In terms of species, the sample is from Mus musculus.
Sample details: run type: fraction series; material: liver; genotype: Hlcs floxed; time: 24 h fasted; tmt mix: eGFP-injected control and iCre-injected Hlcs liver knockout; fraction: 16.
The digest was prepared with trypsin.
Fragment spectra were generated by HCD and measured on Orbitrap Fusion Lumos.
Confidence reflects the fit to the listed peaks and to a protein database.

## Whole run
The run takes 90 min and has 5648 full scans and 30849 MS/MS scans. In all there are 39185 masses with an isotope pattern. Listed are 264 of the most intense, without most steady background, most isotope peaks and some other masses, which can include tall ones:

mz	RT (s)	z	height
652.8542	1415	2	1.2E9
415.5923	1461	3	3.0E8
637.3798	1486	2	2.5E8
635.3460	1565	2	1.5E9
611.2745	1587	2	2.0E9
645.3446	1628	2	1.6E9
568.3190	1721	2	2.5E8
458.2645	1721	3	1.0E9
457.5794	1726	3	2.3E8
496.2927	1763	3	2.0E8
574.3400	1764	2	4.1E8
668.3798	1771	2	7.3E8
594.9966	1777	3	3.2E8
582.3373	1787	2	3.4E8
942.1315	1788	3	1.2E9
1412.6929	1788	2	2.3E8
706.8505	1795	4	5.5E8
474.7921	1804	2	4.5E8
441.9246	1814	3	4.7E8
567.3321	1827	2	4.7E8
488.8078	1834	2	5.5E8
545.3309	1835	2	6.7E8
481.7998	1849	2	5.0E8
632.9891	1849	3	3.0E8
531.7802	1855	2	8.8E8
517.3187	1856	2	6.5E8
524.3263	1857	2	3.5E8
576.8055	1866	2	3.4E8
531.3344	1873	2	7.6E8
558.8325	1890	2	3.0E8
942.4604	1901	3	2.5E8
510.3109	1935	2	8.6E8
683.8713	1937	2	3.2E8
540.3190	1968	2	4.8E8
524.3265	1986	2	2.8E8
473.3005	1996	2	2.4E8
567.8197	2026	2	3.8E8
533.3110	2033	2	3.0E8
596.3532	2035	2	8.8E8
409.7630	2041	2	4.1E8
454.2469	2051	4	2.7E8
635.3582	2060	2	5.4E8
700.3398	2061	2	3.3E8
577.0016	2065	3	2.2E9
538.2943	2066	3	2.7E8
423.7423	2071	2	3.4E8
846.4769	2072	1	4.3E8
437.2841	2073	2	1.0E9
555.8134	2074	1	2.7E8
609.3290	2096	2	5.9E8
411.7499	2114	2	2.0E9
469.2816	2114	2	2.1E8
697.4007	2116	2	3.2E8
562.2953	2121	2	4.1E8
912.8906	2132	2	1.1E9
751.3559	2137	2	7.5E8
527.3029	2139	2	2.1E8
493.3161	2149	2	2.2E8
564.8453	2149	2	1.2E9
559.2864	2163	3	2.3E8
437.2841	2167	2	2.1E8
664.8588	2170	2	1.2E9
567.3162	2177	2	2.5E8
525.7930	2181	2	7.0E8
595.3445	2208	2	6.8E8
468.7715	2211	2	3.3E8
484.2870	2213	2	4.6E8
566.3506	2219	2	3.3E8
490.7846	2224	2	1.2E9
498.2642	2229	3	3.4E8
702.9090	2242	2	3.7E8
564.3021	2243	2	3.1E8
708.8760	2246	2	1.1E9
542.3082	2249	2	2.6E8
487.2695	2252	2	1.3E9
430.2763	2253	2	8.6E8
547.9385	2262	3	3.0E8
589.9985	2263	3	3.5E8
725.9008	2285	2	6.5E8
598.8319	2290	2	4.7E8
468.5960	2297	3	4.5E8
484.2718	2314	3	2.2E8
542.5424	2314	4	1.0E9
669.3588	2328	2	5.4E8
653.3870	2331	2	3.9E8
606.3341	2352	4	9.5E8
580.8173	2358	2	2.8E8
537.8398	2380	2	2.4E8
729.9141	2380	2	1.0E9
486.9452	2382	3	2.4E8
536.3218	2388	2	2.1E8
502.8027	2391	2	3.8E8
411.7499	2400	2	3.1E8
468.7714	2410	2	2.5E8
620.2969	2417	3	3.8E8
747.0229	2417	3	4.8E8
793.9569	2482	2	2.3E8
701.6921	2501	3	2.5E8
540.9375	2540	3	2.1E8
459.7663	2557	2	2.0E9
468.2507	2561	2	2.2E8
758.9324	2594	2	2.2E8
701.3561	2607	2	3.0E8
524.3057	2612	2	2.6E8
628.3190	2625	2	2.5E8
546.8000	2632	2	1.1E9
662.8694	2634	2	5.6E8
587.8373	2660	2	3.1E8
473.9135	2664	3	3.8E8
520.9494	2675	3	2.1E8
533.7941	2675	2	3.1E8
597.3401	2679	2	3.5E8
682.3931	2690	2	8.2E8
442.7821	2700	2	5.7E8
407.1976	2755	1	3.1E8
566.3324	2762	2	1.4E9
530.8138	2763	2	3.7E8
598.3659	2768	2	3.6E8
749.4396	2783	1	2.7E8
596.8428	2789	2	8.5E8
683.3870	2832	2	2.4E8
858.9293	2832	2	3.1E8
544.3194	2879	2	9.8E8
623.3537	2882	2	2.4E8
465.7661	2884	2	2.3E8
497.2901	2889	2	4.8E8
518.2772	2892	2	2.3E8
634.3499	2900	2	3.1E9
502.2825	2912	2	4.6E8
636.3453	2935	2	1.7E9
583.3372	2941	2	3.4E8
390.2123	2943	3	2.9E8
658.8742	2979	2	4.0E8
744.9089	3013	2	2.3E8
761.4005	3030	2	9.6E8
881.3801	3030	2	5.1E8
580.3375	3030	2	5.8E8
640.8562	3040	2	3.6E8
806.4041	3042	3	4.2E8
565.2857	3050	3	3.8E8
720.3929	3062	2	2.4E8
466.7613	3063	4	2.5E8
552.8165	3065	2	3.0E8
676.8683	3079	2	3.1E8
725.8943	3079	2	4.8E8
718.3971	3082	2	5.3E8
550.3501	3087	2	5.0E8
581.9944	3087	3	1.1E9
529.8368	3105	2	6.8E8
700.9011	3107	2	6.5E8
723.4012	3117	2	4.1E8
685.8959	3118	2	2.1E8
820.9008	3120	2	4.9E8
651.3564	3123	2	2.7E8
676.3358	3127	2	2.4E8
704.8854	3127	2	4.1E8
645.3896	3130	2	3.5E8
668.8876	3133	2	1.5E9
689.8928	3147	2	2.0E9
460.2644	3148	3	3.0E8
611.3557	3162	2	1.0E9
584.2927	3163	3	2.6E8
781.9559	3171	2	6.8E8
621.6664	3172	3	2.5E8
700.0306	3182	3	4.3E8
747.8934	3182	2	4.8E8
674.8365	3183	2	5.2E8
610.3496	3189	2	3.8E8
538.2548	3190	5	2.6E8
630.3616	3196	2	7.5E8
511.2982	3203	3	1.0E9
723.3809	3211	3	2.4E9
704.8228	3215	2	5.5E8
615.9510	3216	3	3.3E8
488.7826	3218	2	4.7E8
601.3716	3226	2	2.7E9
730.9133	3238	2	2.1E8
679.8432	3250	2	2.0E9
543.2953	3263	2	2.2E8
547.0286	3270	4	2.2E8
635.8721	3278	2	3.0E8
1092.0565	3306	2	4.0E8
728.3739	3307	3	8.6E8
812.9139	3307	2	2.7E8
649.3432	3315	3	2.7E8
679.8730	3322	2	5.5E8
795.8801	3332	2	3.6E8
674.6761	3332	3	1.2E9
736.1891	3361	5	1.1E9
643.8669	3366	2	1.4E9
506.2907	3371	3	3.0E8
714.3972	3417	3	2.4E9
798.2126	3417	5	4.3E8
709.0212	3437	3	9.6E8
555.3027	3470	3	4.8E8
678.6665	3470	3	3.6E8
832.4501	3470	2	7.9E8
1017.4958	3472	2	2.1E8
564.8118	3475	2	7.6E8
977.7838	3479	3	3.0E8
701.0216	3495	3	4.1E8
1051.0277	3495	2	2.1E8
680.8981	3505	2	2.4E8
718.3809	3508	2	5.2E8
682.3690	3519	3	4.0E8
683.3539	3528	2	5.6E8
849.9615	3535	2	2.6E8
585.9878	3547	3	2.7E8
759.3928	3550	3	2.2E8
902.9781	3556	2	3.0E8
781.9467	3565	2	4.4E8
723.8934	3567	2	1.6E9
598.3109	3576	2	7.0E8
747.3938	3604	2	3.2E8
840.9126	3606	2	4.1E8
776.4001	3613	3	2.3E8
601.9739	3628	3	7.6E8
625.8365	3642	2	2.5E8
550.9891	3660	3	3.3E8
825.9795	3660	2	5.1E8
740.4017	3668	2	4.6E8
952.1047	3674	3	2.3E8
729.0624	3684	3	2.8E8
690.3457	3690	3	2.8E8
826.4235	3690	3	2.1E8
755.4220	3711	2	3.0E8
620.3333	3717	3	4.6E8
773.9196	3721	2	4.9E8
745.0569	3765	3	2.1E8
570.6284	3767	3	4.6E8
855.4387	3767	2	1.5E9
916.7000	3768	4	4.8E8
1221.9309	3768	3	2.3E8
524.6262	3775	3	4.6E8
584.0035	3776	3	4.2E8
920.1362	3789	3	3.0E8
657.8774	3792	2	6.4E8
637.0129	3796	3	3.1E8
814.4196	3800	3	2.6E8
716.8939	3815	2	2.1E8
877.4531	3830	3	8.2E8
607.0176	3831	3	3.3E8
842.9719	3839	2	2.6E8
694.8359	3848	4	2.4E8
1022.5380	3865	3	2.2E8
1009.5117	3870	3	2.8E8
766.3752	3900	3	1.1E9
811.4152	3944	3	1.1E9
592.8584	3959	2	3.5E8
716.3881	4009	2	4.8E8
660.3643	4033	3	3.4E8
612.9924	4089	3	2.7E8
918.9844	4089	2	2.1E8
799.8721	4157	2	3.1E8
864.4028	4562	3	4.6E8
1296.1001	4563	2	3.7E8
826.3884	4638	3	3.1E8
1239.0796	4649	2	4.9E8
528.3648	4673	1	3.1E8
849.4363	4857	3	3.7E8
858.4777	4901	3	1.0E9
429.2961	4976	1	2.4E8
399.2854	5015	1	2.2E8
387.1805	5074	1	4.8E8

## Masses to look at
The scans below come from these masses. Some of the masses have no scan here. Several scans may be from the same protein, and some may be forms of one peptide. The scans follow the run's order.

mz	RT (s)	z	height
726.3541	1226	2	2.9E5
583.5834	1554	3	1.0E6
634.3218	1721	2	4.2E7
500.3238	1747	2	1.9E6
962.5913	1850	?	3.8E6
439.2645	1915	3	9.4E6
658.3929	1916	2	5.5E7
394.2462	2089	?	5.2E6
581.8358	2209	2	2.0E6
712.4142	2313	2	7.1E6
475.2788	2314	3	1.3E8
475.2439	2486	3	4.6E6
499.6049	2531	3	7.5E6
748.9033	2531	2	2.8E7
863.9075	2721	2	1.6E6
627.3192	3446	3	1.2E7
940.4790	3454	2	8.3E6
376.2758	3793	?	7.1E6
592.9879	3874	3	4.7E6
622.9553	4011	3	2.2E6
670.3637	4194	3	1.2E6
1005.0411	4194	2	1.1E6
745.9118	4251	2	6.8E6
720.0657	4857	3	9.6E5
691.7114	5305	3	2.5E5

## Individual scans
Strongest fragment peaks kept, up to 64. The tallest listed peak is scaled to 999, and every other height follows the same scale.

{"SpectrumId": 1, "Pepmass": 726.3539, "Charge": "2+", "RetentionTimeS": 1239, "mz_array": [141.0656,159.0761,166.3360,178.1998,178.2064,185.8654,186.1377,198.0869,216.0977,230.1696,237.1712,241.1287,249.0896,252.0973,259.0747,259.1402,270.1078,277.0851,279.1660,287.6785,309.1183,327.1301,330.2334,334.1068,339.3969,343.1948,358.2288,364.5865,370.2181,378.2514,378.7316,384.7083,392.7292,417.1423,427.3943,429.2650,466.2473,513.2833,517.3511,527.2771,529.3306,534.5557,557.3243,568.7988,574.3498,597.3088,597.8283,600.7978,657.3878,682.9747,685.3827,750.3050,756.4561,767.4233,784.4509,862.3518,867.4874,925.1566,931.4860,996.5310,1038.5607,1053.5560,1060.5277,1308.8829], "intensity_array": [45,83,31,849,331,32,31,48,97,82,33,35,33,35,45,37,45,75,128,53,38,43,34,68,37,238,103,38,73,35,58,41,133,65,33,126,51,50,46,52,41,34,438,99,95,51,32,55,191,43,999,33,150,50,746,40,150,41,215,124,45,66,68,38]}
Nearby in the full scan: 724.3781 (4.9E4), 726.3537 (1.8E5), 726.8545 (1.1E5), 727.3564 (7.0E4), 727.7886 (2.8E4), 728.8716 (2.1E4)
Best match: (tmt)-QAQQVM(ox)EGTGAS
Reliability: 0.99
Marked peaks: 159.0761 [y2-18]; 216.0977 [y3-18]; 230.1696 [cleaved tag]; 249.0896 [int. M(ox)E-28]; 259.0747 [int. M(ox)E-18]; 277.0851 [int. M(ox)E]; 330.2334 [a1]; 334.1068 [int. M(ox)EG]; 358.2288 [b1]; 429.2650 [b2]; 529.3306 [a3]; 557.3243 [b3]; 657.3878 [a4]; 685.3827 [b4]; 756.4561 [a5]; 767.4233 [b5-17]; 784.4509 [b5]; 867.4874 [b6-64]; 931.4860 [b6]; 996.5310 [b7-64]; 1053.5560 [b8-64]; 1060.5277 [b7]

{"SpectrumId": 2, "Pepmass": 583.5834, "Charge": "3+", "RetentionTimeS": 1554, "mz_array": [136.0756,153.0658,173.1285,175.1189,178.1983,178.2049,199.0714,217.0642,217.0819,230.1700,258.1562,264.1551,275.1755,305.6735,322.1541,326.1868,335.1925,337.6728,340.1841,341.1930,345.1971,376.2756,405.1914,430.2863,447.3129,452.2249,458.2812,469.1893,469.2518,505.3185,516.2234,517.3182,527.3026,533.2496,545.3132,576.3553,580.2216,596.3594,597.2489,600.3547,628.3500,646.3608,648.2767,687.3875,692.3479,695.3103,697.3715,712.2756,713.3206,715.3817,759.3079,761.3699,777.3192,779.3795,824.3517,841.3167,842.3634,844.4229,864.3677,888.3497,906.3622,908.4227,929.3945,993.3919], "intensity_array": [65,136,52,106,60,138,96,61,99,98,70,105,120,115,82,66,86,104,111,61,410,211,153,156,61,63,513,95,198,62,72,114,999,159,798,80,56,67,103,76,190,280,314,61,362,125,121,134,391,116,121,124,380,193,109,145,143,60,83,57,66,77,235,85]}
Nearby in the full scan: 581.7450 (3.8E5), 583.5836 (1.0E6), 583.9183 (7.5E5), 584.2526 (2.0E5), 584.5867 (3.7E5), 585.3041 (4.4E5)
Best match: (tmt)-DLSM(ox)SEEDQMM(diox)R
Reliability: 0.50
Next best: (tmt)-DLSM(ox)SEEDQM(diox)MR (prob. 0.40)
The site of the modification is ambiguous.
Marked peaks, taking the likeliest candidate: 175.1189 [y1]; 199.0714 [int. SE-18]; 217.0819 [int. SE]; 230.1700 [cleaved tag]; 345.1971 [b1]; 430.2863 [a2]; 458.2812 [b2]; 469.1893 [y3]; 517.3182 [a3]; 527.3026 [b3-18]; 545.3132 [b3]; 580.2216 [y4-17]; 597.2489 [y4]; 628.3500 [b4-64]; 692.3479 [b4]; 712.2756 [y5]; 715.3817 [b5-64]; 761.3699 [b5-18]; 779.3795 [b5]; 841.3167 [y6]; 844.4229 [b6-64]; 908.4227 [b6]

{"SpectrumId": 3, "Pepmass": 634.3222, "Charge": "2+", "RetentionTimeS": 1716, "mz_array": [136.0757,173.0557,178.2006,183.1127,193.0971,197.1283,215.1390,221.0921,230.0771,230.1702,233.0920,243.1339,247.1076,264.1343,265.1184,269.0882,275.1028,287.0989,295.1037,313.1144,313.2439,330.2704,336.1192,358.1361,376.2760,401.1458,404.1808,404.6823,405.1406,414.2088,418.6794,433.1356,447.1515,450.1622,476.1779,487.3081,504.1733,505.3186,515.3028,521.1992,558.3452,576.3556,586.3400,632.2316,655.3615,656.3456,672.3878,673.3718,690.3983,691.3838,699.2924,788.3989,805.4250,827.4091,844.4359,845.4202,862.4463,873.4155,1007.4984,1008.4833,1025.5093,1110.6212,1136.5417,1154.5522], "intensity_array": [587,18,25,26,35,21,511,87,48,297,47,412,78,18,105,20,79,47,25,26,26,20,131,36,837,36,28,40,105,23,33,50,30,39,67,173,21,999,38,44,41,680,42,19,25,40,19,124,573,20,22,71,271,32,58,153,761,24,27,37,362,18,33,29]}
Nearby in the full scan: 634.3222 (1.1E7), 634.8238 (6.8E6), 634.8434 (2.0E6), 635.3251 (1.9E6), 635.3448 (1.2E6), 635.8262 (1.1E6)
Best match: LEYGDNAEK(tmt)
Reliability: 0.99
Marked peaks: 136.0757 [immonium Y]; 173.0557 [int. GD]; 193.0971 [int. YG-28]; 215.1390 [a2]; 221.0921 [int. YG]; 230.0771 [int. DN]; 230.1702 [cleaved tag]; 243.1339 [b2]; 287.0989 [int. GDN]; 336.1192 [int. YGD]; 358.1361 [int. GDNA]; 376.2760 [y1]; 450.1622 [int. YGDN]; 487.3081 [y2-18]; 505.3186 [y2]; 558.3452 [y3-18]; 576.3556 [y3]; 672.3878 [y4-18]; 673.3718 [y4-17]; 690.3983 [y4]; 788.3989 [y5-17]; 805.4250 [y5]; 844.4359 [y6-18]; 845.4202 [y6-17]; 862.4463 [y6]; 1007.4984 [y7-18]; 1008.4833 [y7-17]; 1025.5093 [y7]; 1136.5417 [y8-18]; 1154.5522 [y8]

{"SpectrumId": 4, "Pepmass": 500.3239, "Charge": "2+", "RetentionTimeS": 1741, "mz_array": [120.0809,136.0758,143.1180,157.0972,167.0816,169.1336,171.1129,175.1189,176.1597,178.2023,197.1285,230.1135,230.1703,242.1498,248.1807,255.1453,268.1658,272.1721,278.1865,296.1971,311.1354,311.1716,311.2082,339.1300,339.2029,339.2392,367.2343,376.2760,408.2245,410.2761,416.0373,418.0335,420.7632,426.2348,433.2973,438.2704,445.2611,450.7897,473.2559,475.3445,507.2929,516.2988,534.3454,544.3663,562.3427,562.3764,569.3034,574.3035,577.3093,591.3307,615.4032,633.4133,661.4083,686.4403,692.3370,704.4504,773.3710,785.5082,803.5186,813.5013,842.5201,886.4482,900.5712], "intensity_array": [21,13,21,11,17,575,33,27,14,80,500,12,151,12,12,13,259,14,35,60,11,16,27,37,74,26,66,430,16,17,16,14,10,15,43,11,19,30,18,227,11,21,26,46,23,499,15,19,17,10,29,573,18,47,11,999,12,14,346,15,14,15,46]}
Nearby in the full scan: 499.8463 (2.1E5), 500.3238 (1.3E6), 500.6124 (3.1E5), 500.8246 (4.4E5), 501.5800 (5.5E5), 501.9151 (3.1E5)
Best match: VPVAASVK(tmt)
Reliability: 0.99
Marked peaks: 143.1180 [int. VA-28]; 169.1336 [a2]; 171.1129 [int. VA]; 197.1285 [b2]; 230.1135 [int. AAS]; 230.1703 [cleaved tag]; 242.1498 [int. VAA]; 268.1658 [int. PVA]; 278.1865 [b3-18]; 296.1971 [b3]; 339.2029 [int. PVAA]; 339.2392 [a4]; 367.2343 [b4]; 376.2760 [y1]; 410.2761 [a5]; 426.2348 [int. PVAAS]; 438.2704 [b5]; 450.7897 [y7^2+]; 475.3445 [y2]; 507.2929 [b6-18]; 544.3663 [y3-18]; 562.3764 [y3]; 615.4032 [y4-18]; 633.4133 [y4]; 686.4403 [y5-18]; 704.4504 [y5]; 785.5082 [y6-18]; 803.5186 [y6]; 900.5712 [y7]

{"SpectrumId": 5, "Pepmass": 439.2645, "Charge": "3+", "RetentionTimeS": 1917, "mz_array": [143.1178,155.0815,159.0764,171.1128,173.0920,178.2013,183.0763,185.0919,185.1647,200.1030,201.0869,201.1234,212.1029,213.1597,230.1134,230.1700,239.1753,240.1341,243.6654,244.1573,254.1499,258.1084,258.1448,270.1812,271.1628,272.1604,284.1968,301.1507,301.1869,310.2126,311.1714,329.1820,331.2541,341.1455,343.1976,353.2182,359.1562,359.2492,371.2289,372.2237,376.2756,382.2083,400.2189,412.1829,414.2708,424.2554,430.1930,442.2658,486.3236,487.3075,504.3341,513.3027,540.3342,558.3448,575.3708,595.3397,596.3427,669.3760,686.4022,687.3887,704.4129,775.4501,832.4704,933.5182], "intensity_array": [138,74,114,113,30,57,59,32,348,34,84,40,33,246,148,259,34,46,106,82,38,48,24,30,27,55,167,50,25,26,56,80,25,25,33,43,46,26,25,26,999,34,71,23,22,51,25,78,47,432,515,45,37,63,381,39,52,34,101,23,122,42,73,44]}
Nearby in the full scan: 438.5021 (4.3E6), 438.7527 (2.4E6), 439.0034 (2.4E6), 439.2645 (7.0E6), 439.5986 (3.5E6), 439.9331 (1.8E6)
Best match: IVAVTGAEAQK(tmt)
Reliability: 0.99
Marked peaks: 143.1178 [int. VA-28]; 159.0764 [int. TG]; 171.1128 [int. VA]; 173.0920 [int. AE-28]; 183.0763 [int. AE-18]; 185.1647 [a2]; 200.1030 [int. AQ]; 201.0869 [int. AE]; 201.1234 [int. VT]; 212.1029 [int. TGA-18]; 213.1597 [b2]; 230.1134 [int. TGA]; 230.1700 [cleaved tag]; 240.1341 [int. VTG-18]; 244.1573 [y2-17^2+]; 254.1499 [int. AVT-18]; 258.1084 [int. GAE]; 258.1448 [int. VTG]; 270.1812 [int. VAV]; 272.1604 [int. AVT]; 284.1968 [b3]; 329.1820 [int. AVTG]; 359.1562 [int. TGAE]; 359.2492 [y1-17]; 371.2289 [int. VAVT]; 376.2756 [y1]; 486.3236 [y2-18]; 487.3075 [y2-17]; 504.3341 [y2]; 558.3448 [y3-17]; 575.3708 [y3]; 686.4022 [y4-18]; 687.3887 [y4-17]; 704.4129 [y4]; 775.4501 [y5]; 832.4704 [y6]; 933.5182 [y7]

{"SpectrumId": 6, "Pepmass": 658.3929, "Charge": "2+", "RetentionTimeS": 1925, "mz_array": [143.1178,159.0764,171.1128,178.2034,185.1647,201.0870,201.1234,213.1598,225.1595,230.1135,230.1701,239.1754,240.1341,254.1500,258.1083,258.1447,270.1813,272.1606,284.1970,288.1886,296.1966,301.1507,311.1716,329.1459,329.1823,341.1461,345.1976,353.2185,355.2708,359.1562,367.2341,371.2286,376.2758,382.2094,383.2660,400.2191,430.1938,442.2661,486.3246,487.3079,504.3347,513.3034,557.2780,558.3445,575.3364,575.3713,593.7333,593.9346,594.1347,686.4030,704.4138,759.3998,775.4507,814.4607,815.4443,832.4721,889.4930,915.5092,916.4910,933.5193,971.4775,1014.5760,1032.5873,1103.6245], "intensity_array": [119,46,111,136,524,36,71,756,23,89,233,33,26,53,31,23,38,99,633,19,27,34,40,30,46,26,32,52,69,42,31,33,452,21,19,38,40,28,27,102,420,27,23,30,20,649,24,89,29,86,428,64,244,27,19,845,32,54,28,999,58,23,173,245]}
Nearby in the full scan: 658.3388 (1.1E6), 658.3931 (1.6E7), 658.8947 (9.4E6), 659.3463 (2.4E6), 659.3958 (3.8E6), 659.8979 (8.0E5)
The same neutral mass as scan 5, at another charge and at about the same time. The peaks in common include scan 5's b3, y1, y2, y3, y4, y5, y6 and y7.
Best match: IVAVTGAEAQK(tmt)
Reliability: 0.99
Marked peaks: 143.1178 [int. VA-28]; 159.0764 [int. TG]; 171.1128 [int. VA]; 185.1647 [a2]; 201.0870 [int. AE]; 201.1234 [int. VT]; 213.1598 [b2]; 230.1135 [int. TGA]; 230.1701 [cleaved tag]; 240.1341 [int. VTG-18]; 254.1500 [int. AVT-18]; 258.1083 [int. GAE]; 258.1447 [int. VTG]; 270.1813 [int. VAV]; 272.1606 [int. AVT]; 284.1970 [b3]; 329.1459 [int. EAQ]; 329.1823 [int. AVTG]; 355.2708 [a4]; 359.1562 [int. TGAE]; 371.2286 [int. VAVT]; 376.2758 [y1]; 383.2660 [b4]; 486.3246 [y2-18]; 487.3079 [y2-17]; 504.3347 [y2]; 558.3445 [y3-17]; 575.3713 [y3]; 686.4030 [y4-18]; 704.4138 [y4]; 775.4507 [y5]; 814.4607 [y6-18]; 815.4443 [y6-17]; 832.4721 [y6]; 915.5092 [y7-18]; 916.4910 [y7-17]; 933.5193 [y7]; 1014.5760 [y8-18]; 1032.5873 [y8]; 1103.6245 [y9]

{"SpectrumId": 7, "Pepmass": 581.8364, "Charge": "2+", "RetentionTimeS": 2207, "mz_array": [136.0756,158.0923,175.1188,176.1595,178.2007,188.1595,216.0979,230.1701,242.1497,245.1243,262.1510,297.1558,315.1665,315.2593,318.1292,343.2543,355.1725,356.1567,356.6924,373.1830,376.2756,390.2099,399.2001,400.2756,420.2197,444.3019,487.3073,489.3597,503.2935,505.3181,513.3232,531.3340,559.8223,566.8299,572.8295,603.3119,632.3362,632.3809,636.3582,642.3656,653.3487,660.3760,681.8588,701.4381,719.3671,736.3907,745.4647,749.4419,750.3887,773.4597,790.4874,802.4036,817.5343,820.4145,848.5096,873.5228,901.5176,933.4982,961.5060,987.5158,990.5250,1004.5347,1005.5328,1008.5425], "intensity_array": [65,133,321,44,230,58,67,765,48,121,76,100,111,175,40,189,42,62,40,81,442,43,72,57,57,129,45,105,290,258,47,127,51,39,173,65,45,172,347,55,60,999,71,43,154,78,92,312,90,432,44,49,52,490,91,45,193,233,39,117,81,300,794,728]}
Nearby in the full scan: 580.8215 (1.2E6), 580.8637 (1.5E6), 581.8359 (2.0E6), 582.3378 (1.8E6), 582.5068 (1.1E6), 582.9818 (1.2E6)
Best match: (tmt)-LTSEIQSR
Reliability: 0.99
Marked peaks: 158.0923 [y1-17]; 175.1188 [y1]; 230.1701 [cleaved tag]; 245.1243 [y2-17]; 262.1510 [y2]; 315.2593 [a1]; 318.1292 [int. TSE]; 343.2543 [b1]; 373.1830 [y3-17]; 390.2099 [y3]; 444.3019 [b2]; 503.2935 [y4]; 513.3232 [b3-18]; 531.3340 [b3]; 572.8295 [precursor-18^2+]; 632.3362 [y5]; 632.3809 [a4]; 642.3656 [b4-18]; 660.3760 [b4]; 719.3671 [y6]; 745.4647 [a5]; 773.4597 [b5]; 802.4036 [y7-18]; 820.4145 [y7]; 873.5228 [a6]; 901.5176 [b6]

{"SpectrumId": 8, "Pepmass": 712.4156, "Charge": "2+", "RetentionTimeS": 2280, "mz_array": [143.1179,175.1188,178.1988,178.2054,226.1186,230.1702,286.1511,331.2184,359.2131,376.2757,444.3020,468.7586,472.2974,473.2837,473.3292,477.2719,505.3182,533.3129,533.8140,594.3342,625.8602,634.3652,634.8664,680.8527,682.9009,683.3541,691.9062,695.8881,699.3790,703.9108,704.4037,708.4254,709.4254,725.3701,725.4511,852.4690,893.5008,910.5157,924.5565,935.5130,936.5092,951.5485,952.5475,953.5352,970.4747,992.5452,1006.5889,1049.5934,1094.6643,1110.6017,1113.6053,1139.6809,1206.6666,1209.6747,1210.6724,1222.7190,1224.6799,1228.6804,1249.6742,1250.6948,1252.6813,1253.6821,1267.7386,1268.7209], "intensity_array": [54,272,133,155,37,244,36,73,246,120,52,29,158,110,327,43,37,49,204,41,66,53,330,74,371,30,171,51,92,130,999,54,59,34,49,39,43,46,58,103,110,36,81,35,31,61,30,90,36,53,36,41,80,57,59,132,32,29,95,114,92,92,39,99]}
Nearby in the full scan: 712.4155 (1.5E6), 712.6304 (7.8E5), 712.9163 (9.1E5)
Best match: (tmt)-ELPRPEGLQR
Reliability: 0.98
Marked peaks: 175.1188 [y1]; 230.1702 [cleaved tag]; 286.1511 [y2-17]; 331.2184 [a1]; 359.2131 [b1]; 444.3020 [a2]; 472.2974 [b2]; 473.2837 [y4]; 533.3129 [y9^2+]; 699.3790 [y6]; 708.4254 [b4-17]; 725.4511 [b4]; 935.5130 [y8-17]; 936.5092 [y8-17 iso1]; 951.5485 [b6]

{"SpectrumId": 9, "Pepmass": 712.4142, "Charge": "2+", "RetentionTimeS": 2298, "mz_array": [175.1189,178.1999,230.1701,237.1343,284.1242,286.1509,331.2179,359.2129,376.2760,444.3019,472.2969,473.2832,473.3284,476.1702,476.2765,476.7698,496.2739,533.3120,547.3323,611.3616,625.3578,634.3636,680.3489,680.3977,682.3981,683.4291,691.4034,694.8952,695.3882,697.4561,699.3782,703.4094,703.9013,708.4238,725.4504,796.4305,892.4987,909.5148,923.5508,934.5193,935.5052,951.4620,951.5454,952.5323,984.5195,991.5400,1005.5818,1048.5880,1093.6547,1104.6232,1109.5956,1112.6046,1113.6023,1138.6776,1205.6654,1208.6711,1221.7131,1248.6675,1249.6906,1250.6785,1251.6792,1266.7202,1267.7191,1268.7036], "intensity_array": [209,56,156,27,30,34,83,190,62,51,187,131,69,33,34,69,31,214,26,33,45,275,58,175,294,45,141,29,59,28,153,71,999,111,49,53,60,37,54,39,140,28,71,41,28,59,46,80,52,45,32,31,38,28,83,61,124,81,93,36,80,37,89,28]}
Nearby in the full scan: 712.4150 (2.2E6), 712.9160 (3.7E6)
The same precursor as scan 8 and at about the same time. Recurring here: scan 8's b1, b2, b4, b6, y1, y4, y6 and y9^2+.
Best match: (tmt)-ELPRPEGLQR
Reliability: 0.99
Marked peaks: 175.1189 [y1]; 230.1701 [cleaved tag]; 284.1242 [int. PEG]; 286.1509 [y2-17]; 331.2179 [a1]; 359.2129 [b1]; 444.3019 [a2]; 472.2969 [b2]; 473.2832 [y4]; 476.2765 [b6^2+]; 476.7698 [y8^2+]; 496.2739 [b7-17^2+]; 533.3120 [y9^2+]; 625.3578 [b9^2+]; 697.4561 [a4]; 699.3782 [y6]; 703.4094 [precursor-18^2+]; 703.9013 [precursor-17^2+]; 708.4238 [b4-17]; 725.4504 [b4]; 923.5508 [a6]; 934.5193 [b6-17]; 935.5052 [y8-17]; 951.5454 [b6]; 952.5323 [y8]; 991.5400 [b7-17]; 1048.5880 [y9-17]; 1104.6232 [b8-17]

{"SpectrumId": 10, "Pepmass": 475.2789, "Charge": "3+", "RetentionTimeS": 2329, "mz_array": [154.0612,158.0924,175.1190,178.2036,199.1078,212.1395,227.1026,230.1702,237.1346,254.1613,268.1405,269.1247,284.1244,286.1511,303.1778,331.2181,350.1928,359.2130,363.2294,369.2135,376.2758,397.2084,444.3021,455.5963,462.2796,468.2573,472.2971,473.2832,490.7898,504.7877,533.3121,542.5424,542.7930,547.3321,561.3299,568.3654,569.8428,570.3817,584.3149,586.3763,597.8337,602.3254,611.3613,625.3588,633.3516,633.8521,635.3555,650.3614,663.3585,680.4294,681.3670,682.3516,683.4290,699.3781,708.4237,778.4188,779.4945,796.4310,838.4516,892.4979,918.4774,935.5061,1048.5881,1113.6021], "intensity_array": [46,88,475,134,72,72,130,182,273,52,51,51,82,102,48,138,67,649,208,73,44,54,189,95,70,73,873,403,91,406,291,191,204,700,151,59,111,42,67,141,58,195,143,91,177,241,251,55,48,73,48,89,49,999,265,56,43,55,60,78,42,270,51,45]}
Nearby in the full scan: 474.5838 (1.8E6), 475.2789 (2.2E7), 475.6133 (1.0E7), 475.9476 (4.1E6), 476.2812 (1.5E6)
Same neutral mass as scan 9, in a different charge state. Shared peaks include scan 9's b1, b2, b9^2+, y1, y4, y6 and y9^2+.
Best match: (tmt)-ELPRPEGLQR
Reliability: 0.99
Marked peaks: 158.0924 [y1-17]; 175.1190 [y1]; 199.1078 [int. PE-28]; 227.1026 [int. PE]; 230.1702 [cleaved tag]; 254.1613 [int. PR]; 284.1244 [int. PEG]; 286.1511 [y2-17]; 303.1778 [y2]; 331.2181 [a1]; 350.1928 [y6^2+]; 359.2130 [b1]; 363.2294 [b4^2+]; 397.2084 [int. PEGL]; 444.3021 [a2]; 468.2573 [y8-17^2+]; 472.2971 [b2]; 473.2832 [y4]; 504.7877 [b7^2+]; 533.3121 [y9^2+]; 561.3299 [b8^2+]; 584.3149 [y5-18]; 602.3254 [y5]; 625.3588 [b9^2+]; 650.3614 [int. PRPEGL]; 681.3670 [y6-18]; 682.3516 [y6-17]; 699.3781 [y6]; 708.4237 [b4-17]; 838.4516 [y7-17]; 935.5061 [y8-17]; 1048.5881 [y9-17]

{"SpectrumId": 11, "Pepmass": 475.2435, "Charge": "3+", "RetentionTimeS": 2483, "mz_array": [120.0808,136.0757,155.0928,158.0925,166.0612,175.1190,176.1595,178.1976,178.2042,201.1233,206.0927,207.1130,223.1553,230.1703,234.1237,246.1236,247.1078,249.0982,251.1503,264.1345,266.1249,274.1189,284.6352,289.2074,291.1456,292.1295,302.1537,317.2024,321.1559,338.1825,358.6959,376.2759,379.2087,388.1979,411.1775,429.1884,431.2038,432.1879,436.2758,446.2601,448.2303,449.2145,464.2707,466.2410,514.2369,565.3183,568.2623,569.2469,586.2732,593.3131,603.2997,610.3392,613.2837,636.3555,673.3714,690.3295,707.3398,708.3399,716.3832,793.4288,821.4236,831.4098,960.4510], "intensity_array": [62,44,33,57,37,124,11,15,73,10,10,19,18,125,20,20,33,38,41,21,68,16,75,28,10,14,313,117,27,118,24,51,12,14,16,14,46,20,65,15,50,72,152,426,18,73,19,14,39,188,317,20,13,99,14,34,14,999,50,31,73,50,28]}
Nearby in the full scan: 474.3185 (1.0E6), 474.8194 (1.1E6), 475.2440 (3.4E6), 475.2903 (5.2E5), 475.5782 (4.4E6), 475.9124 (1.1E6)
Best match: (tmt)-SFEDIHQYR
Reliability: 0.99
Marked peaks: 120.0808 [immonium F]; 136.0757 [immonium Y]; 158.0925 [y1-17]; 175.1190 [y1]; 223.1553 [int. IH-28]; 230.1703 [cleaved tag]; 251.1503 [int. IH]; 264.1345 [int. QY-28]; 266.1249 [int. HQ]; 289.2074 [a1]; 292.1295 [int. QY]; 302.1537 [y4^2+]; 317.2024 [b1]; 321.1559 [y2-17]; 338.1825 [y2]; 358.6959 [y5^2+]; 379.2087 [int. IHQ]; 429.1884 [int. HQY]; 436.2758 [a2]; 446.2601 [b2-18]; 448.2303 [y3-18]; 449.2145 [y3-17]; 464.2707 [b2]; 466.2410 [y3]; 565.3183 [a3]; 586.2732 [y4-17]; 593.3131 [b3]; 603.2997 [y4]; 690.3295 [b4-18]; 708.3399 [b4]; 716.3832 [y5]; 793.4288 [a5]; 821.4236 [b5]; 831.4098 [y6]; 960.4510 [y7]

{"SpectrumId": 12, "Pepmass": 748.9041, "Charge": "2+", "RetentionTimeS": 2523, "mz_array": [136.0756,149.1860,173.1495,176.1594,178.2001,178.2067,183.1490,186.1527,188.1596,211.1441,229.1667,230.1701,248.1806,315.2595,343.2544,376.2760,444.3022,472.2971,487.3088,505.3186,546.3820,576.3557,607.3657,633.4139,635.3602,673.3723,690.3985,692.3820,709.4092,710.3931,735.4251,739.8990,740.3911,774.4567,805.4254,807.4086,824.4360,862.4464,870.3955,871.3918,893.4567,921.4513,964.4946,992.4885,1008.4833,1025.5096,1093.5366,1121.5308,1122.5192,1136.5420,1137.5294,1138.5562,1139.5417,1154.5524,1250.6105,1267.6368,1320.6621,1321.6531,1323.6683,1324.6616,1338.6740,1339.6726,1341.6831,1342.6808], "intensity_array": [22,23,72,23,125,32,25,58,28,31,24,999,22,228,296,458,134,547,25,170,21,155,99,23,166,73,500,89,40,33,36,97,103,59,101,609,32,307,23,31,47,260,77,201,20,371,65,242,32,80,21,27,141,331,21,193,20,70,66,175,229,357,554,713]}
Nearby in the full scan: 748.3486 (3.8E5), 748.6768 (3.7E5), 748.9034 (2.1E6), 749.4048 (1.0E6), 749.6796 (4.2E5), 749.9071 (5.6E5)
Compared with scan 3, the neutral mass is about 229.16 Da heavier. Shared peaks include that scan's y1, y2, y3, y4, y5, y6, y7 and y8. Moved by the same mass: scan 3's b2 to 472.2971.
Best match: (tmt)-LEYGDNAEK(tmt)
Reliability: 0.99
Marked peaks: 136.0756 [immonium Y]; 230.1701 [cleaved tag]; 315.2595 [a1]; 343.2544 [b1]; 376.2760 [y1]; 444.3022 [a2]; 472.2971 [b2]; 487.3088 [y2-18]; 505.3186 [y2]; 576.3557 [y3]; 607.3657 [a3]; 635.3602 [b3]; 673.3723 [y4-17]; 690.3985 [y4]; 692.3820 [b4]; 739.8990 [precursor-18^2+]; 740.3911 [precursor-17^2+]; 805.4254 [y5]; 807.4086 [b5]; 862.4464 [y6]; 893.4567 [a6]; 921.4513 [b6]; 964.4946 [a7]; 992.4885 [b7]; 1008.4833 [y7-17]; 1025.5096 [y7]; 1093.5366 [a8]; 1121.5308 [b8]; 1136.5420 [y8-18]; 1137.5294 [y8-17]; 1154.5524 [y8]

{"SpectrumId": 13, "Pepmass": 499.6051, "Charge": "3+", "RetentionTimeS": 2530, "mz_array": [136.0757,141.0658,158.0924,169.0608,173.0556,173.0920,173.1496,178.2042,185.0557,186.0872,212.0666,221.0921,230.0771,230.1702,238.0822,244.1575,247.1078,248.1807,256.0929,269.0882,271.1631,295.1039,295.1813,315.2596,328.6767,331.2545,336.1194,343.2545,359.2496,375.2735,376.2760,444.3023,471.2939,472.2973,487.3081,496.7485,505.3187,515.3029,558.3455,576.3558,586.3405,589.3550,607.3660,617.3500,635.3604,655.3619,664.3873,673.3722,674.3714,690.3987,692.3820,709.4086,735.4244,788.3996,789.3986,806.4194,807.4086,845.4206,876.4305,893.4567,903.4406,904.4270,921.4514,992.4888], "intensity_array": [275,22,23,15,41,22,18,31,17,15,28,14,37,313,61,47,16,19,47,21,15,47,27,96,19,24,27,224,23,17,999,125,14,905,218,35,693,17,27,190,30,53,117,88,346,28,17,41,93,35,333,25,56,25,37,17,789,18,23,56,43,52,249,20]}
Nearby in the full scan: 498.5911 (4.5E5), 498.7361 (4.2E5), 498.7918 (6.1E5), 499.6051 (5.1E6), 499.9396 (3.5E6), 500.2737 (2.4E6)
Same neutral mass as scan 12, at another charge and at about the same time. The peaks in common include scan 12's b4, b5, b6, b7, y1, y2, y3 and y4.
Best match: (tmt)-LEYGDNAEK(tmt)
Reliability: 0.99
Marked peaks: 136.0757 [immonium Y]; 158.0924 [int. NA-28]; 173.0556 [int. GD]; 186.0872 [int. NA]; 221.0921 [int. YG]; 230.0771 [int. DN]; 230.1702 [cleaved tag]; 244.1575 [y2-18^2+]; 315.2596 [a1]; 336.1194 [int. YGD]; 343.2545 [b1]; 359.2496 [y1-17]; 376.2760 [y1]; 444.3023 [a2]; 472.2973 [b2]; 487.3081 [y2-18]; 505.3187 [y2]; 558.3455 [y3-18]; 576.3558 [y3]; 607.3660 [a3]; 617.3500 [b3-18]; 635.3604 [b3]; 664.3873 [a4]; 673.3722 [y4-17]; 674.3714 [b4-18]; 690.3987 [y4]; 692.3820 [b4]; 788.3996 [y5-17]; 789.3986 [b5-18]; 807.4086 [b5]; 845.4206 [y6-17]; 893.4567 [a6]; 903.4406 [b6-18]; 904.4270 [b6-17]; 921.4514 [b6]; 992.4888 [b7]

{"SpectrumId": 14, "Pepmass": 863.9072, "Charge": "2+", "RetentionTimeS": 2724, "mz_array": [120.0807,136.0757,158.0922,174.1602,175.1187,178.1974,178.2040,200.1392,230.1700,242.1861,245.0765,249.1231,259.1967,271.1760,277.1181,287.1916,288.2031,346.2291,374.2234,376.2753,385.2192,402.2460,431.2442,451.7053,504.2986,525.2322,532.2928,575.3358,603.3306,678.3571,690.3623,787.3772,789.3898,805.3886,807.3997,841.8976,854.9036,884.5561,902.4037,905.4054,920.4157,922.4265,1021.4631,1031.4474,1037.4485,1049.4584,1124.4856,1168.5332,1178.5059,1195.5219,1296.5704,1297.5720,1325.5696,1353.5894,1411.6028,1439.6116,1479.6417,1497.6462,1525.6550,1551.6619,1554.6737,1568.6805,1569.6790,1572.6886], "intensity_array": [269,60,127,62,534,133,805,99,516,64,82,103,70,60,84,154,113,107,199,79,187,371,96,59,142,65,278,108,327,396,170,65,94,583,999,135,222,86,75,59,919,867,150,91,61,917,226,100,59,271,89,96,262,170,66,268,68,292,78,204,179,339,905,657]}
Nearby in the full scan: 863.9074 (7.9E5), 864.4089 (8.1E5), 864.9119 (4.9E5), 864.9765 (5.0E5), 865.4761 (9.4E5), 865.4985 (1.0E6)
Best match: (tmt)-GSGTASDDEFENLR
Reliability: 0.99
Marked peaks: 120.0807 [immonium F]; 158.0922 [y1-17]; 175.1187 [y1]; 230.1700 [cleaved tag]; 245.0765 [int. DE]; 249.1231 [int. EF-28]; 259.1967 [a1]; 271.1760 [y2-17]; 277.1181 [int. EF]; 287.1916 [b1]; 288.2031 [y2]; 346.2291 [a2]; 374.2234 [b2]; 385.2192 [y3-17]; 402.2460 [y3]; 431.2442 [b3]; 504.2986 [a4]; 532.2928 [b4]; 575.3358 [a5]; 603.3306 [b5]; 678.3571 [y5]; 690.3623 [b6]; 787.3772 [b7-18]; 789.3898 [y6-18]; 805.3886 [b7]; 807.3997 [y6]; 854.9036 [precursor-18^2+]; 902.4037 [b8-18]; 905.4054 [y7-17]; 920.4157 [b8]; 922.4265 [y7]; 1021.4631 [a9]; 1031.4474 [b9-18]; 1037.4485 [y8]; 1049.4584 [b9]; 1124.4856 [y9]; 1178.5059 [b10-18]; 1195.5219 [y10]; 1296.5704 [y11]; 1297.5720 [a11]; 1325.5696 [b11]; 1353.5894 [y12]; 1439.6116 [b12]

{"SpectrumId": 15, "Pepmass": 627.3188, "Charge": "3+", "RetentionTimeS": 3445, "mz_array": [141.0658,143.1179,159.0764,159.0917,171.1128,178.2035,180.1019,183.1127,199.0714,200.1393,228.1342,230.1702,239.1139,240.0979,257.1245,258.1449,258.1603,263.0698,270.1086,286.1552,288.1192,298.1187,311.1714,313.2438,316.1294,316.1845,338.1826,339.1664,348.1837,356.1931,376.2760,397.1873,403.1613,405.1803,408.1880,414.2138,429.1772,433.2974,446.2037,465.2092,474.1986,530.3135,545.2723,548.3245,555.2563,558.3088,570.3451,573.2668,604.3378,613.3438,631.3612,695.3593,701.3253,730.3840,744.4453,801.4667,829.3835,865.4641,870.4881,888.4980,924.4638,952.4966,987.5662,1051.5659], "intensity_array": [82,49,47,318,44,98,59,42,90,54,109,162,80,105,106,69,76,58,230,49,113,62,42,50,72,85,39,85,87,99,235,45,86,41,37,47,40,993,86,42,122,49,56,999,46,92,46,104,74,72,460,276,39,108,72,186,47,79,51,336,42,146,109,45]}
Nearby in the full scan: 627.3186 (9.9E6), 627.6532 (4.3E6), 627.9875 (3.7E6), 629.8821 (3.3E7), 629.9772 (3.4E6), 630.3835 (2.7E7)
Best match: ASEWVQQVSGLM(ox)DGK(tmt)
Reliability: 0.99
Marked peaks: 141.0658 [b2-18]; 143.1179 [int. GL-28]; 159.0764 [b2]; 159.0917 [immonium W]; 171.1128 [int. GL]; 200.1393 [int. VQ-28]; 228.1342 [int. VQ]; 230.1702 [cleaved tag]; 257.1245 [int. QQ]; 258.1449 [int. SGL]; 258.1603 [int. WV-28]; 263.0698 [int. M(ox)D]; 270.1086 [b3-18]; 286.1552 [int. WV]; 288.1192 [b3]; 298.1187 [int. EW-18]; 316.1294 [int. EW]; 316.1845 [y4-64^2+]; 348.1837 [y4^2+]; 356.1931 [int. VQQ]; 376.2760 [y1]; 403.1613 [int. SEW]; 405.1803 [int. SGLM(ox)]; 414.2138 [int. WVQ]; 433.2974 [y2]; 446.2037 [a4]; 474.1986 [b4]; 530.3135 [y3-18]; 545.2723 [a5]; 548.3245 [y3]; 555.2563 [b5-18]; 573.2668 [b5]; 631.3612 [y4-64]; 695.3593 [y4]; 701.3253 [b6]; 744.4453 [y5-64]; 801.4667 [y6-64]; 829.3835 [b7]; 865.4641 [y6]; 888.4980 [y7-64]; 952.4966 [y7]; 987.5662 [y8-64]; 1051.5659 [y8]

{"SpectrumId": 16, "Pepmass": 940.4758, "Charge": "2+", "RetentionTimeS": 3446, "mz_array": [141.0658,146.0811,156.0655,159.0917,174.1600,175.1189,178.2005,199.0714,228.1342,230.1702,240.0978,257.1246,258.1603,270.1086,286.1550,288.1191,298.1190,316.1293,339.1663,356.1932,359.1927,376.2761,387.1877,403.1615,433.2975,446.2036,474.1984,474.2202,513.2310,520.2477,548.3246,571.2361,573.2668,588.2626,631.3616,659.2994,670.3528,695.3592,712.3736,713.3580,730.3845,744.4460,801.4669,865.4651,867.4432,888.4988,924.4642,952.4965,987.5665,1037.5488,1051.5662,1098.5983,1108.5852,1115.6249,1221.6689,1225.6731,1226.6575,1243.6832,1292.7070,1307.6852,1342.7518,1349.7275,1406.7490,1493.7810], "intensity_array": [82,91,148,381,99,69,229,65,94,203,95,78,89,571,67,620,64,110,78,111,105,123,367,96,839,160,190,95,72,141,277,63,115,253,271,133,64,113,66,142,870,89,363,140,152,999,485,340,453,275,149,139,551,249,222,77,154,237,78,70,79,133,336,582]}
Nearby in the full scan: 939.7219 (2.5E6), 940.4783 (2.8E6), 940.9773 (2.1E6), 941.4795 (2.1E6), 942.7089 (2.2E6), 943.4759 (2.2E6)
Same neutral mass as scan 15, at another charge and at about the same time. Shared peaks include scan 15's b5, y1, y2, y3, y4, y6, y7 and y8.
Best match: ASEWVQQVSGLM(ox)DGK(tmt)
Reliability: 0.99
Marked peaks: 141.0658 [b2-18]; 159.0917 [immonium W]; 230.1702 [cleaved tag]; 270.1086 [b3-18]; 288.1191 [b3]; 356.1932 [int. VQQ]; 376.2761 [y1]; 403.1615 [int. SEW]; 433.2975 [y2]; 446.2036 [a4]; 474.1984 [b4]; 548.3246 [y3]; 573.2668 [b5]; 631.3616 [y4-64]; 695.3592 [y4]; 744.4460 [y5-64]; 801.4669 [y6-64]; 865.4651 [y6]; 888.4988 [y7-64]; 952.4965 [y7]; 987.5665 [y8-64]; 1051.5662 [y8]; 1115.6249 [y9-64]; 1243.6832 [y10-64]; 1307.6852 [y10]; 1342.7518 [y11-64]; 1406.7490 [y11]

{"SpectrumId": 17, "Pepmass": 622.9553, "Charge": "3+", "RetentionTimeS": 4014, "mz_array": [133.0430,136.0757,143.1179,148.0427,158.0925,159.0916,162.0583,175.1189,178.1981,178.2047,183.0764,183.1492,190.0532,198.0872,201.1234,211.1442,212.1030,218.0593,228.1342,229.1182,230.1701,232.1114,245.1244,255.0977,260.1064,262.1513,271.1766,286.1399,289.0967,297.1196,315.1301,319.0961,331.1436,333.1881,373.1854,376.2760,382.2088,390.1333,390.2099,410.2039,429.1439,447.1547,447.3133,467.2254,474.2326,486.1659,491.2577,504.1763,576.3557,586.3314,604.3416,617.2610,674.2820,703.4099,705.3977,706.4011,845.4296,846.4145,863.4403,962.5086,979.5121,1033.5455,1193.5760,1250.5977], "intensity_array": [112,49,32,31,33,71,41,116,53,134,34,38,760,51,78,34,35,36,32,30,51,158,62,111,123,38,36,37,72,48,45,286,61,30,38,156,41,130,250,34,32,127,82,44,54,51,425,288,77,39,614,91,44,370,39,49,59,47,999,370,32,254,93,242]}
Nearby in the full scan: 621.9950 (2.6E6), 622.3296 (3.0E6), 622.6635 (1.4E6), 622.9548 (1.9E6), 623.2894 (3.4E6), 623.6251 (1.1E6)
Best match: (ac)-M(ox)EAGGLGC(cam)AVC(cam)VLTGASR
Reliability: 0.99
Marked peaks: 133.0430 [immonium C(cam)]; 158.0925 [y1-17]; 162.0583 [a1]; 175.1189 [y1]; 190.0532 [b1]; 218.0593 [int. GC(cam)]; 228.1342 [int. GGL]; 232.1114 [int. VC(cam)-28]; 245.1244 [y2-17]; 255.0977 [b2-64]; 260.1064 [int. VC(cam)]; 262.1513 [y2]; 289.0967 [int. GC(cam)A]; 315.1301 [int. EAGG]; 319.0961 [b2]; 331.1436 [int. LGC(cam)]; 333.1881 [y3]; 373.1854 [y4-17]; 390.1333 [b3]; 390.2099 [y4]; 429.1439 [b4-18]; 447.1547 [b4]; 474.2326 [y5-17]; 486.1659 [b5-18]; 491.2577 [y5]; 504.1763 [b5]; 586.3314 [y6-18]; 604.3416 [y6]; 617.2610 [b6]; 674.2820 [b7]; 703.4099 [y7]; 845.4296 [y8-18]; 846.4145 [y8-17]; 863.4403 [y8]; 962.5086 [y9]; 1033.5455 [y10]; 1193.5760 [y11]; 1250.5977 [y12]

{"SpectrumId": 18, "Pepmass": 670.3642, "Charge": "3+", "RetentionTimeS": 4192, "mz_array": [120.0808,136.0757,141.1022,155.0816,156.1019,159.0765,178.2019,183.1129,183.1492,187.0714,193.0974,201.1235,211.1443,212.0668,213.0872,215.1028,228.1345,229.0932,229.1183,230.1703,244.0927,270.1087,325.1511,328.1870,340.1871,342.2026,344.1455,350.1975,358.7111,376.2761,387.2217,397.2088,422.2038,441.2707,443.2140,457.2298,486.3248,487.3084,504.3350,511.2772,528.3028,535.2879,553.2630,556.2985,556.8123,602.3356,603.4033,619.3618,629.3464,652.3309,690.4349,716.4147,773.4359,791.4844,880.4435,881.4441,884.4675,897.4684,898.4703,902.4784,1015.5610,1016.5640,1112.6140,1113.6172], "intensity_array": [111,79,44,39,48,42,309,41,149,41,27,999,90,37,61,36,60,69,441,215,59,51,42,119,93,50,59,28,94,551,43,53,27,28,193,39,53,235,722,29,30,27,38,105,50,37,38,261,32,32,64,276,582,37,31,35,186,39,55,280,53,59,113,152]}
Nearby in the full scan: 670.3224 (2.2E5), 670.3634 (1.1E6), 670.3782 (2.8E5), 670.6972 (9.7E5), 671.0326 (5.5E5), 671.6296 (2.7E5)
Best match: DIVDLLNNPLEGPDQK(tmt)
Reliability: 0.99
Marked peaks: 155.0816 [int. GP]; 159.0765 [int. EG-28]; 183.1492 [int. PL-28]; 187.0714 [int. EG]; 201.1235 [a2]; 211.1443 [int. PL]; 213.0872 [int. PD]; 215.1028 [int. VD]; 228.1345 [int. LN]; 229.0932 [int. NN]; 229.1183 [b2]; 230.1703 [cleaved tag]; 244.0927 [int. DQ]; 270.1087 [int. GPD]; 328.1870 [b3]; 340.1871 [int. PLE]; 342.2026 [int. DLL]; 350.1975 [y4-17^2+]; 358.7111 [y4^2+]; 376.2761 [y1]; 387.2217 [y5^2+]; 397.2088 [int. PLEG]; 441.2707 [int. IVDL]; 443.2140 [b4]; 486.3248 [y2-18]; 487.3084 [y2-17]; 504.3350 [y2]; 528.3028 [a5]; 556.2985 [b5]; 556.8123 [y8^2+]; 602.3356 [y3-17]; 619.3618 [y3]; 716.4147 [y4]; 773.4359 [y5]; 880.4435 [b8-17]; 884.4675 [y6-18]; 897.4684 [b8]; 902.4784 [y6]; 1015.5610 [y7]; 1016.5640 [y7 iso1]; 1112.6140 [y8]; 1113.6172 [y8 iso1]

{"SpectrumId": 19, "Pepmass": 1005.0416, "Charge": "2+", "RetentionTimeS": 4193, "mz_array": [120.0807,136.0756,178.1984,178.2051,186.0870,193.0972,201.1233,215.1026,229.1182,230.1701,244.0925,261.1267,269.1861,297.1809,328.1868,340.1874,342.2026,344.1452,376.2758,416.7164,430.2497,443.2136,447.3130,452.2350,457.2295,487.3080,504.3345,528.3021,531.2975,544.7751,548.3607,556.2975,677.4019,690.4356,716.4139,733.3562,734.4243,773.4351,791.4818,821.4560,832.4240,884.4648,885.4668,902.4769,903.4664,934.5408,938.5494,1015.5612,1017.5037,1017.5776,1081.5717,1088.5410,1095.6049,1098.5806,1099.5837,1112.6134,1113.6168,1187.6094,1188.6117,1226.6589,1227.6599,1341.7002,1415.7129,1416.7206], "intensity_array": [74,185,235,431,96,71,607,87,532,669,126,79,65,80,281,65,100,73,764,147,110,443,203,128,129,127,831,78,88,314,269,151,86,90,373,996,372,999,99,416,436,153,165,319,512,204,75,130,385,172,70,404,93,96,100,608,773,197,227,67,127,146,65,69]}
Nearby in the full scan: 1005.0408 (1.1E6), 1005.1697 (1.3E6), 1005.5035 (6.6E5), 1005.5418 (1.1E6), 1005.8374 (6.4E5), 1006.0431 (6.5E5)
The same neutral mass as scan 18, in a different charge state and at about the same time. Shared peaks include that scan's b5, y1, y2, y4, y5, y6, y7 and y8.
Best match: DIVDLLNNPLEGPDQK(tmt)
Reliability: 0.99
Marked peaks: 201.1233 [a2]; 229.1182 [b2]; 230.1701 [cleaved tag]; 328.1868 [b3]; 340.1874 [int. PLE]; 342.2026 [int. DLL]; 376.2758 [y1]; 443.2136 [b4]; 487.3080 [y2-17]; 504.3345 [y2]; 528.3021 [a5]; 556.2975 [b5]; 716.4139 [y4]; 773.4351 [y5]; 884.4648 [y6-18]; 885.4668 [y6-18 iso1]; 902.4769 [y6]; 1015.5612 [y7]; 1112.6134 [y8]; 1113.6168 [y8 iso1]; 1226.6589 [y9]

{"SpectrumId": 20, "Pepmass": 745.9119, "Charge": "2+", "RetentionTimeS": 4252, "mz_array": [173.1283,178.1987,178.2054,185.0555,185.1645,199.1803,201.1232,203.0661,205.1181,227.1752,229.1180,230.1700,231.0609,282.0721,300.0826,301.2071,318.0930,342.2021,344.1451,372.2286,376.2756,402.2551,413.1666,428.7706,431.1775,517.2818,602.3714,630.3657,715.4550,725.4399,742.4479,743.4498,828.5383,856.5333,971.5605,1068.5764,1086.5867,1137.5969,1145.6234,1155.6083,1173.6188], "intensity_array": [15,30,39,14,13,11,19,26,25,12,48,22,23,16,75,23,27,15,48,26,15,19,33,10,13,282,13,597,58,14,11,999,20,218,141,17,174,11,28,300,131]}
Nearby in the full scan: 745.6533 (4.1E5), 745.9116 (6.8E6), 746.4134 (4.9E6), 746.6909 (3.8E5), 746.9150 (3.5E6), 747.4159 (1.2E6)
Best match: (tmt)-ATDLLLDDSLVS
Reliability: 0.99
Marked peaks: 173.1283 [int. SL-28]; 185.0555 [int. DS-18]; 199.1803 [int. LL-28]; 201.1232 [int. SL]; 203.0661 [int. DS]; 205.1181 [y2]; 227.1752 [int. LL]; 229.1180 [int. DL]; 230.1700 [cleaved tag]; 231.0609 [int. DD]; 300.0826 [int. DDS-18]; 301.2071 [b1]; 318.0930 [int. DDS]; 342.2021 [int. DLL]; 344.1451 [int. LDD]; 402.2551 [b2]; 431.1775 [int. LDDS]; 517.2818 [b3]; 602.3714 [a4]; 630.3657 [b4]; 715.4550 [a5]; 725.4399 [b5-18]; 743.4498 [b5]; 828.5383 [a6]; 856.5333 [b6]; 971.5605 [b7]; 1068.5764 [b8-18]; 1086.5867 [b8]; 1145.6234 [a9]; 1155.6083 [b9-18]; 1173.6188 [b9]

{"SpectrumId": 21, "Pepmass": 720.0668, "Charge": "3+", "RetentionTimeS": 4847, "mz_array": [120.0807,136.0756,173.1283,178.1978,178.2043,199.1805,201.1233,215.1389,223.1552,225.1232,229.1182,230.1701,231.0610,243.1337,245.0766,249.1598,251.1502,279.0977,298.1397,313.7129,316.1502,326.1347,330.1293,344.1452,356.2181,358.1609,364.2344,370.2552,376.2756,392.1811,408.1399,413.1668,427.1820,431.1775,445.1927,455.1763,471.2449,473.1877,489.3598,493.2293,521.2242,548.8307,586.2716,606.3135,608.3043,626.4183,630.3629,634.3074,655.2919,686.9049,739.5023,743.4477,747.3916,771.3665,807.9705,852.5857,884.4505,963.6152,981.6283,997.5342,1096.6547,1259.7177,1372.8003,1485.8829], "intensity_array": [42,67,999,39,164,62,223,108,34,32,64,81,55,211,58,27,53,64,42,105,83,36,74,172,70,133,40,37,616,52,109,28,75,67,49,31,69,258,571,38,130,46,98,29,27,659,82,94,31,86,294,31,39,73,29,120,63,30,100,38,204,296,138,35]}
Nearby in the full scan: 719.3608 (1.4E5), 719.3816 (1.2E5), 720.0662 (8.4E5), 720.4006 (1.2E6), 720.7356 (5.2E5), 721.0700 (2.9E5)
Best match: TVDDLEIIYDELLHIK(tmt)
Reliability: 0.99
Marked peaks: 136.0756 [immonium Y]; 173.1283 [a2]; 201.1233 [b2]; 215.1389 [int. LE-28]; 223.1552 [int. LH-28]; 225.1232 [int. LE-18]; 229.1182 [int. DL]; 230.1701 [cleaved tag]; 231.0610 [int. DD]; 243.1337 [int. LE]; 245.0766 [int. DE]; 251.1502 [int. LH]; 279.0977 [int. YD]; 298.1397 [b3-18]; 313.7129 [y3^2+]; 316.1502 [b3]; 330.1293 [int. VDD]; 344.1452 [int. DDL]; 356.2181 [int. LEI]; 358.1609 [int. DLE]; 364.2344 [int. LLH]; 370.2552 [y4^2+]; 376.2756 [y1]; 392.1811 [int. IYD]; 408.1399 [int. YDE]; 413.1668 [b4-18]; 431.1775 [b4]; 471.2449 [int. DLEI]; 473.1877 [int. DDLE]; 489.3598 [y2]; 521.2242 [int. IYDE]; 548.8307 [y7^2+]; 626.4183 [y3]; 630.3629 [y8^2+]; 655.2919 [b6-18]; 686.9049 [y9^2+]; 739.5023 [y4]; 743.4477 [y10^2+]; 807.9705 [y11^2+]; 852.5857 [y5]; 963.6152 [y6-18]; 981.6283 [y6]; 1096.6547 [y7]; 1259.7177 [y8]; 1372.8003 [y9]; 1485.8829 [y10]

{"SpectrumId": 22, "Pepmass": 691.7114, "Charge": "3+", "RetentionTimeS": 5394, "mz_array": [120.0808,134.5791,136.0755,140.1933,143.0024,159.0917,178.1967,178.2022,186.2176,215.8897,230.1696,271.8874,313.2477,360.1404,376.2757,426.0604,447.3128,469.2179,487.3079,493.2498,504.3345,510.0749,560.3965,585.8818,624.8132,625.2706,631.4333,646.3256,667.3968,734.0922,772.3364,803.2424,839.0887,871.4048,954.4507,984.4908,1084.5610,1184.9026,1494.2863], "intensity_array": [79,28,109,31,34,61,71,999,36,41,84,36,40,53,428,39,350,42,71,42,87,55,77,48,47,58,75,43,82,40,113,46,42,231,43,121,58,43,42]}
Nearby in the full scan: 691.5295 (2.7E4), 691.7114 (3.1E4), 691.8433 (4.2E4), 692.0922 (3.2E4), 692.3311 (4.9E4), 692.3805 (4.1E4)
Best match: NSSHAGAFVIVTEEAIAK(tmt)
Reliability: 0.90
Marked peaks: 120.0808 [immonium F]; 230.1696 [cleaved tag]; 360.1404 [int. TEE]; 376.2757 [y1]; 447.3128 [y2]; 560.3965 [y3]; 625.2706 [b7]; 631.4333 [y4]; 772.3364 [b8]; 871.4048 [b9]; 984.4908 [b10]

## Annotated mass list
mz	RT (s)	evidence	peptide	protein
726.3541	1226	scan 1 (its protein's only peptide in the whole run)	(tmt)-QAQQVM(ox)EGTGAS	Cnot1 (rests on one peptide)
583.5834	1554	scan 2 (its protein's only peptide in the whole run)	(tmt)-DLSM(ox)SEEDQMM(diox)R (site uncertain)	Huwe1 (rests on one peptide)
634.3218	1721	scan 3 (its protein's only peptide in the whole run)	LEYGDNAEK(tmt)	RTRAF (rests on one peptide)
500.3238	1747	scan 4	VPVAASVK(tmt)	Rapgef4
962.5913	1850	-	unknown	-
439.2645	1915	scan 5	IVAVTGAEAQK(tmt)	Aars1
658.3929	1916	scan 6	IVAVTGAEAQK(tmt)	Aars1
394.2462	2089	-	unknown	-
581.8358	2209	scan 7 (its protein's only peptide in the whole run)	(tmt)-LTSEIQSR	Naa25 (rests on one peptide)
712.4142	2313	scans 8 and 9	(tmt)-ELPRPEGLQR	Spr
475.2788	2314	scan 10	(tmt)-ELPRPEGLQR	Spr
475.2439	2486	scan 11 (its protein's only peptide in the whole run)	(tmt)-SFEDIHQYR	Hras (rests on one peptide)
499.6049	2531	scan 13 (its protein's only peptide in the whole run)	(tmt)-LEYGDNAEK(tmt)	RTRAF (rests on one peptide)
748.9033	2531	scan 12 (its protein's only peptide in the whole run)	(tmt)-LEYGDNAEK(tmt)	RTRAF (rests on one peptide)
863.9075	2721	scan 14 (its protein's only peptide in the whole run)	(tmt)-GSGTASDDEFENLR	Huwe1 (rests on one peptide)
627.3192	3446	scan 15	ASEWVQQVSGLM(ox)DGK(tmt)	Aars1
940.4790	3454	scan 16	ASEWVQQVSGLM(ox)DGK(tmt)	Aars1
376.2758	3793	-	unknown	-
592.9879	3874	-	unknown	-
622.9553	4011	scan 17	(ac)-M(ox)EAGGLGC(cam)AVC(cam)VLTGASR	Spr
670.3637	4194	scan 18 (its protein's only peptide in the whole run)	DIVDLLNNPLEGPDQK(tmt)	Acot3 (rests on one peptide)
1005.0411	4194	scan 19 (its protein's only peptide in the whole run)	DIVDLLNNPLEGPDQK(tmt)	Acot3 (rests on one peptide)
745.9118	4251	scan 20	(tmt)-ATDLLLDDSLVS	Prdx5
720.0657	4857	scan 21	TVDDLEIIYDELLHIK(tmt)	Rapgef4
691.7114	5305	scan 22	NSSHAGAFVIVTEEAIAK(tmt)	Aars1

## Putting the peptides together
- Scans 2 and 14: 2 peptides of E3 ubiquitin-protein ligase HUWE1 (Huwe1, Q7TMY8). These scans cover residues 1366-1377 and 1902-1915 of its 4377 residues.
- Scans 4 and 21: 2 peptides of Rap guanine nucleotide exchange factor 4 (Rapgef4, Q9EQZ6). These scans cover residues 340-355 and 686-693 of its 1011 residues.
- Scans 5, 6, 15, 16 and 22: 3 peptides of Alanine--tRNA ligase, cytoplasmic (Aars1, Q8BGQ7). These scans cover residues 730-747, 752-762 and 916-930 of its 968 residues.
- Scans 8, 9, 10 and 17: 2 peptides of Sepiapterin reductase (Spr, Q91XH5). These scans cover residues 1-18 and 86-95 of its 262 residues.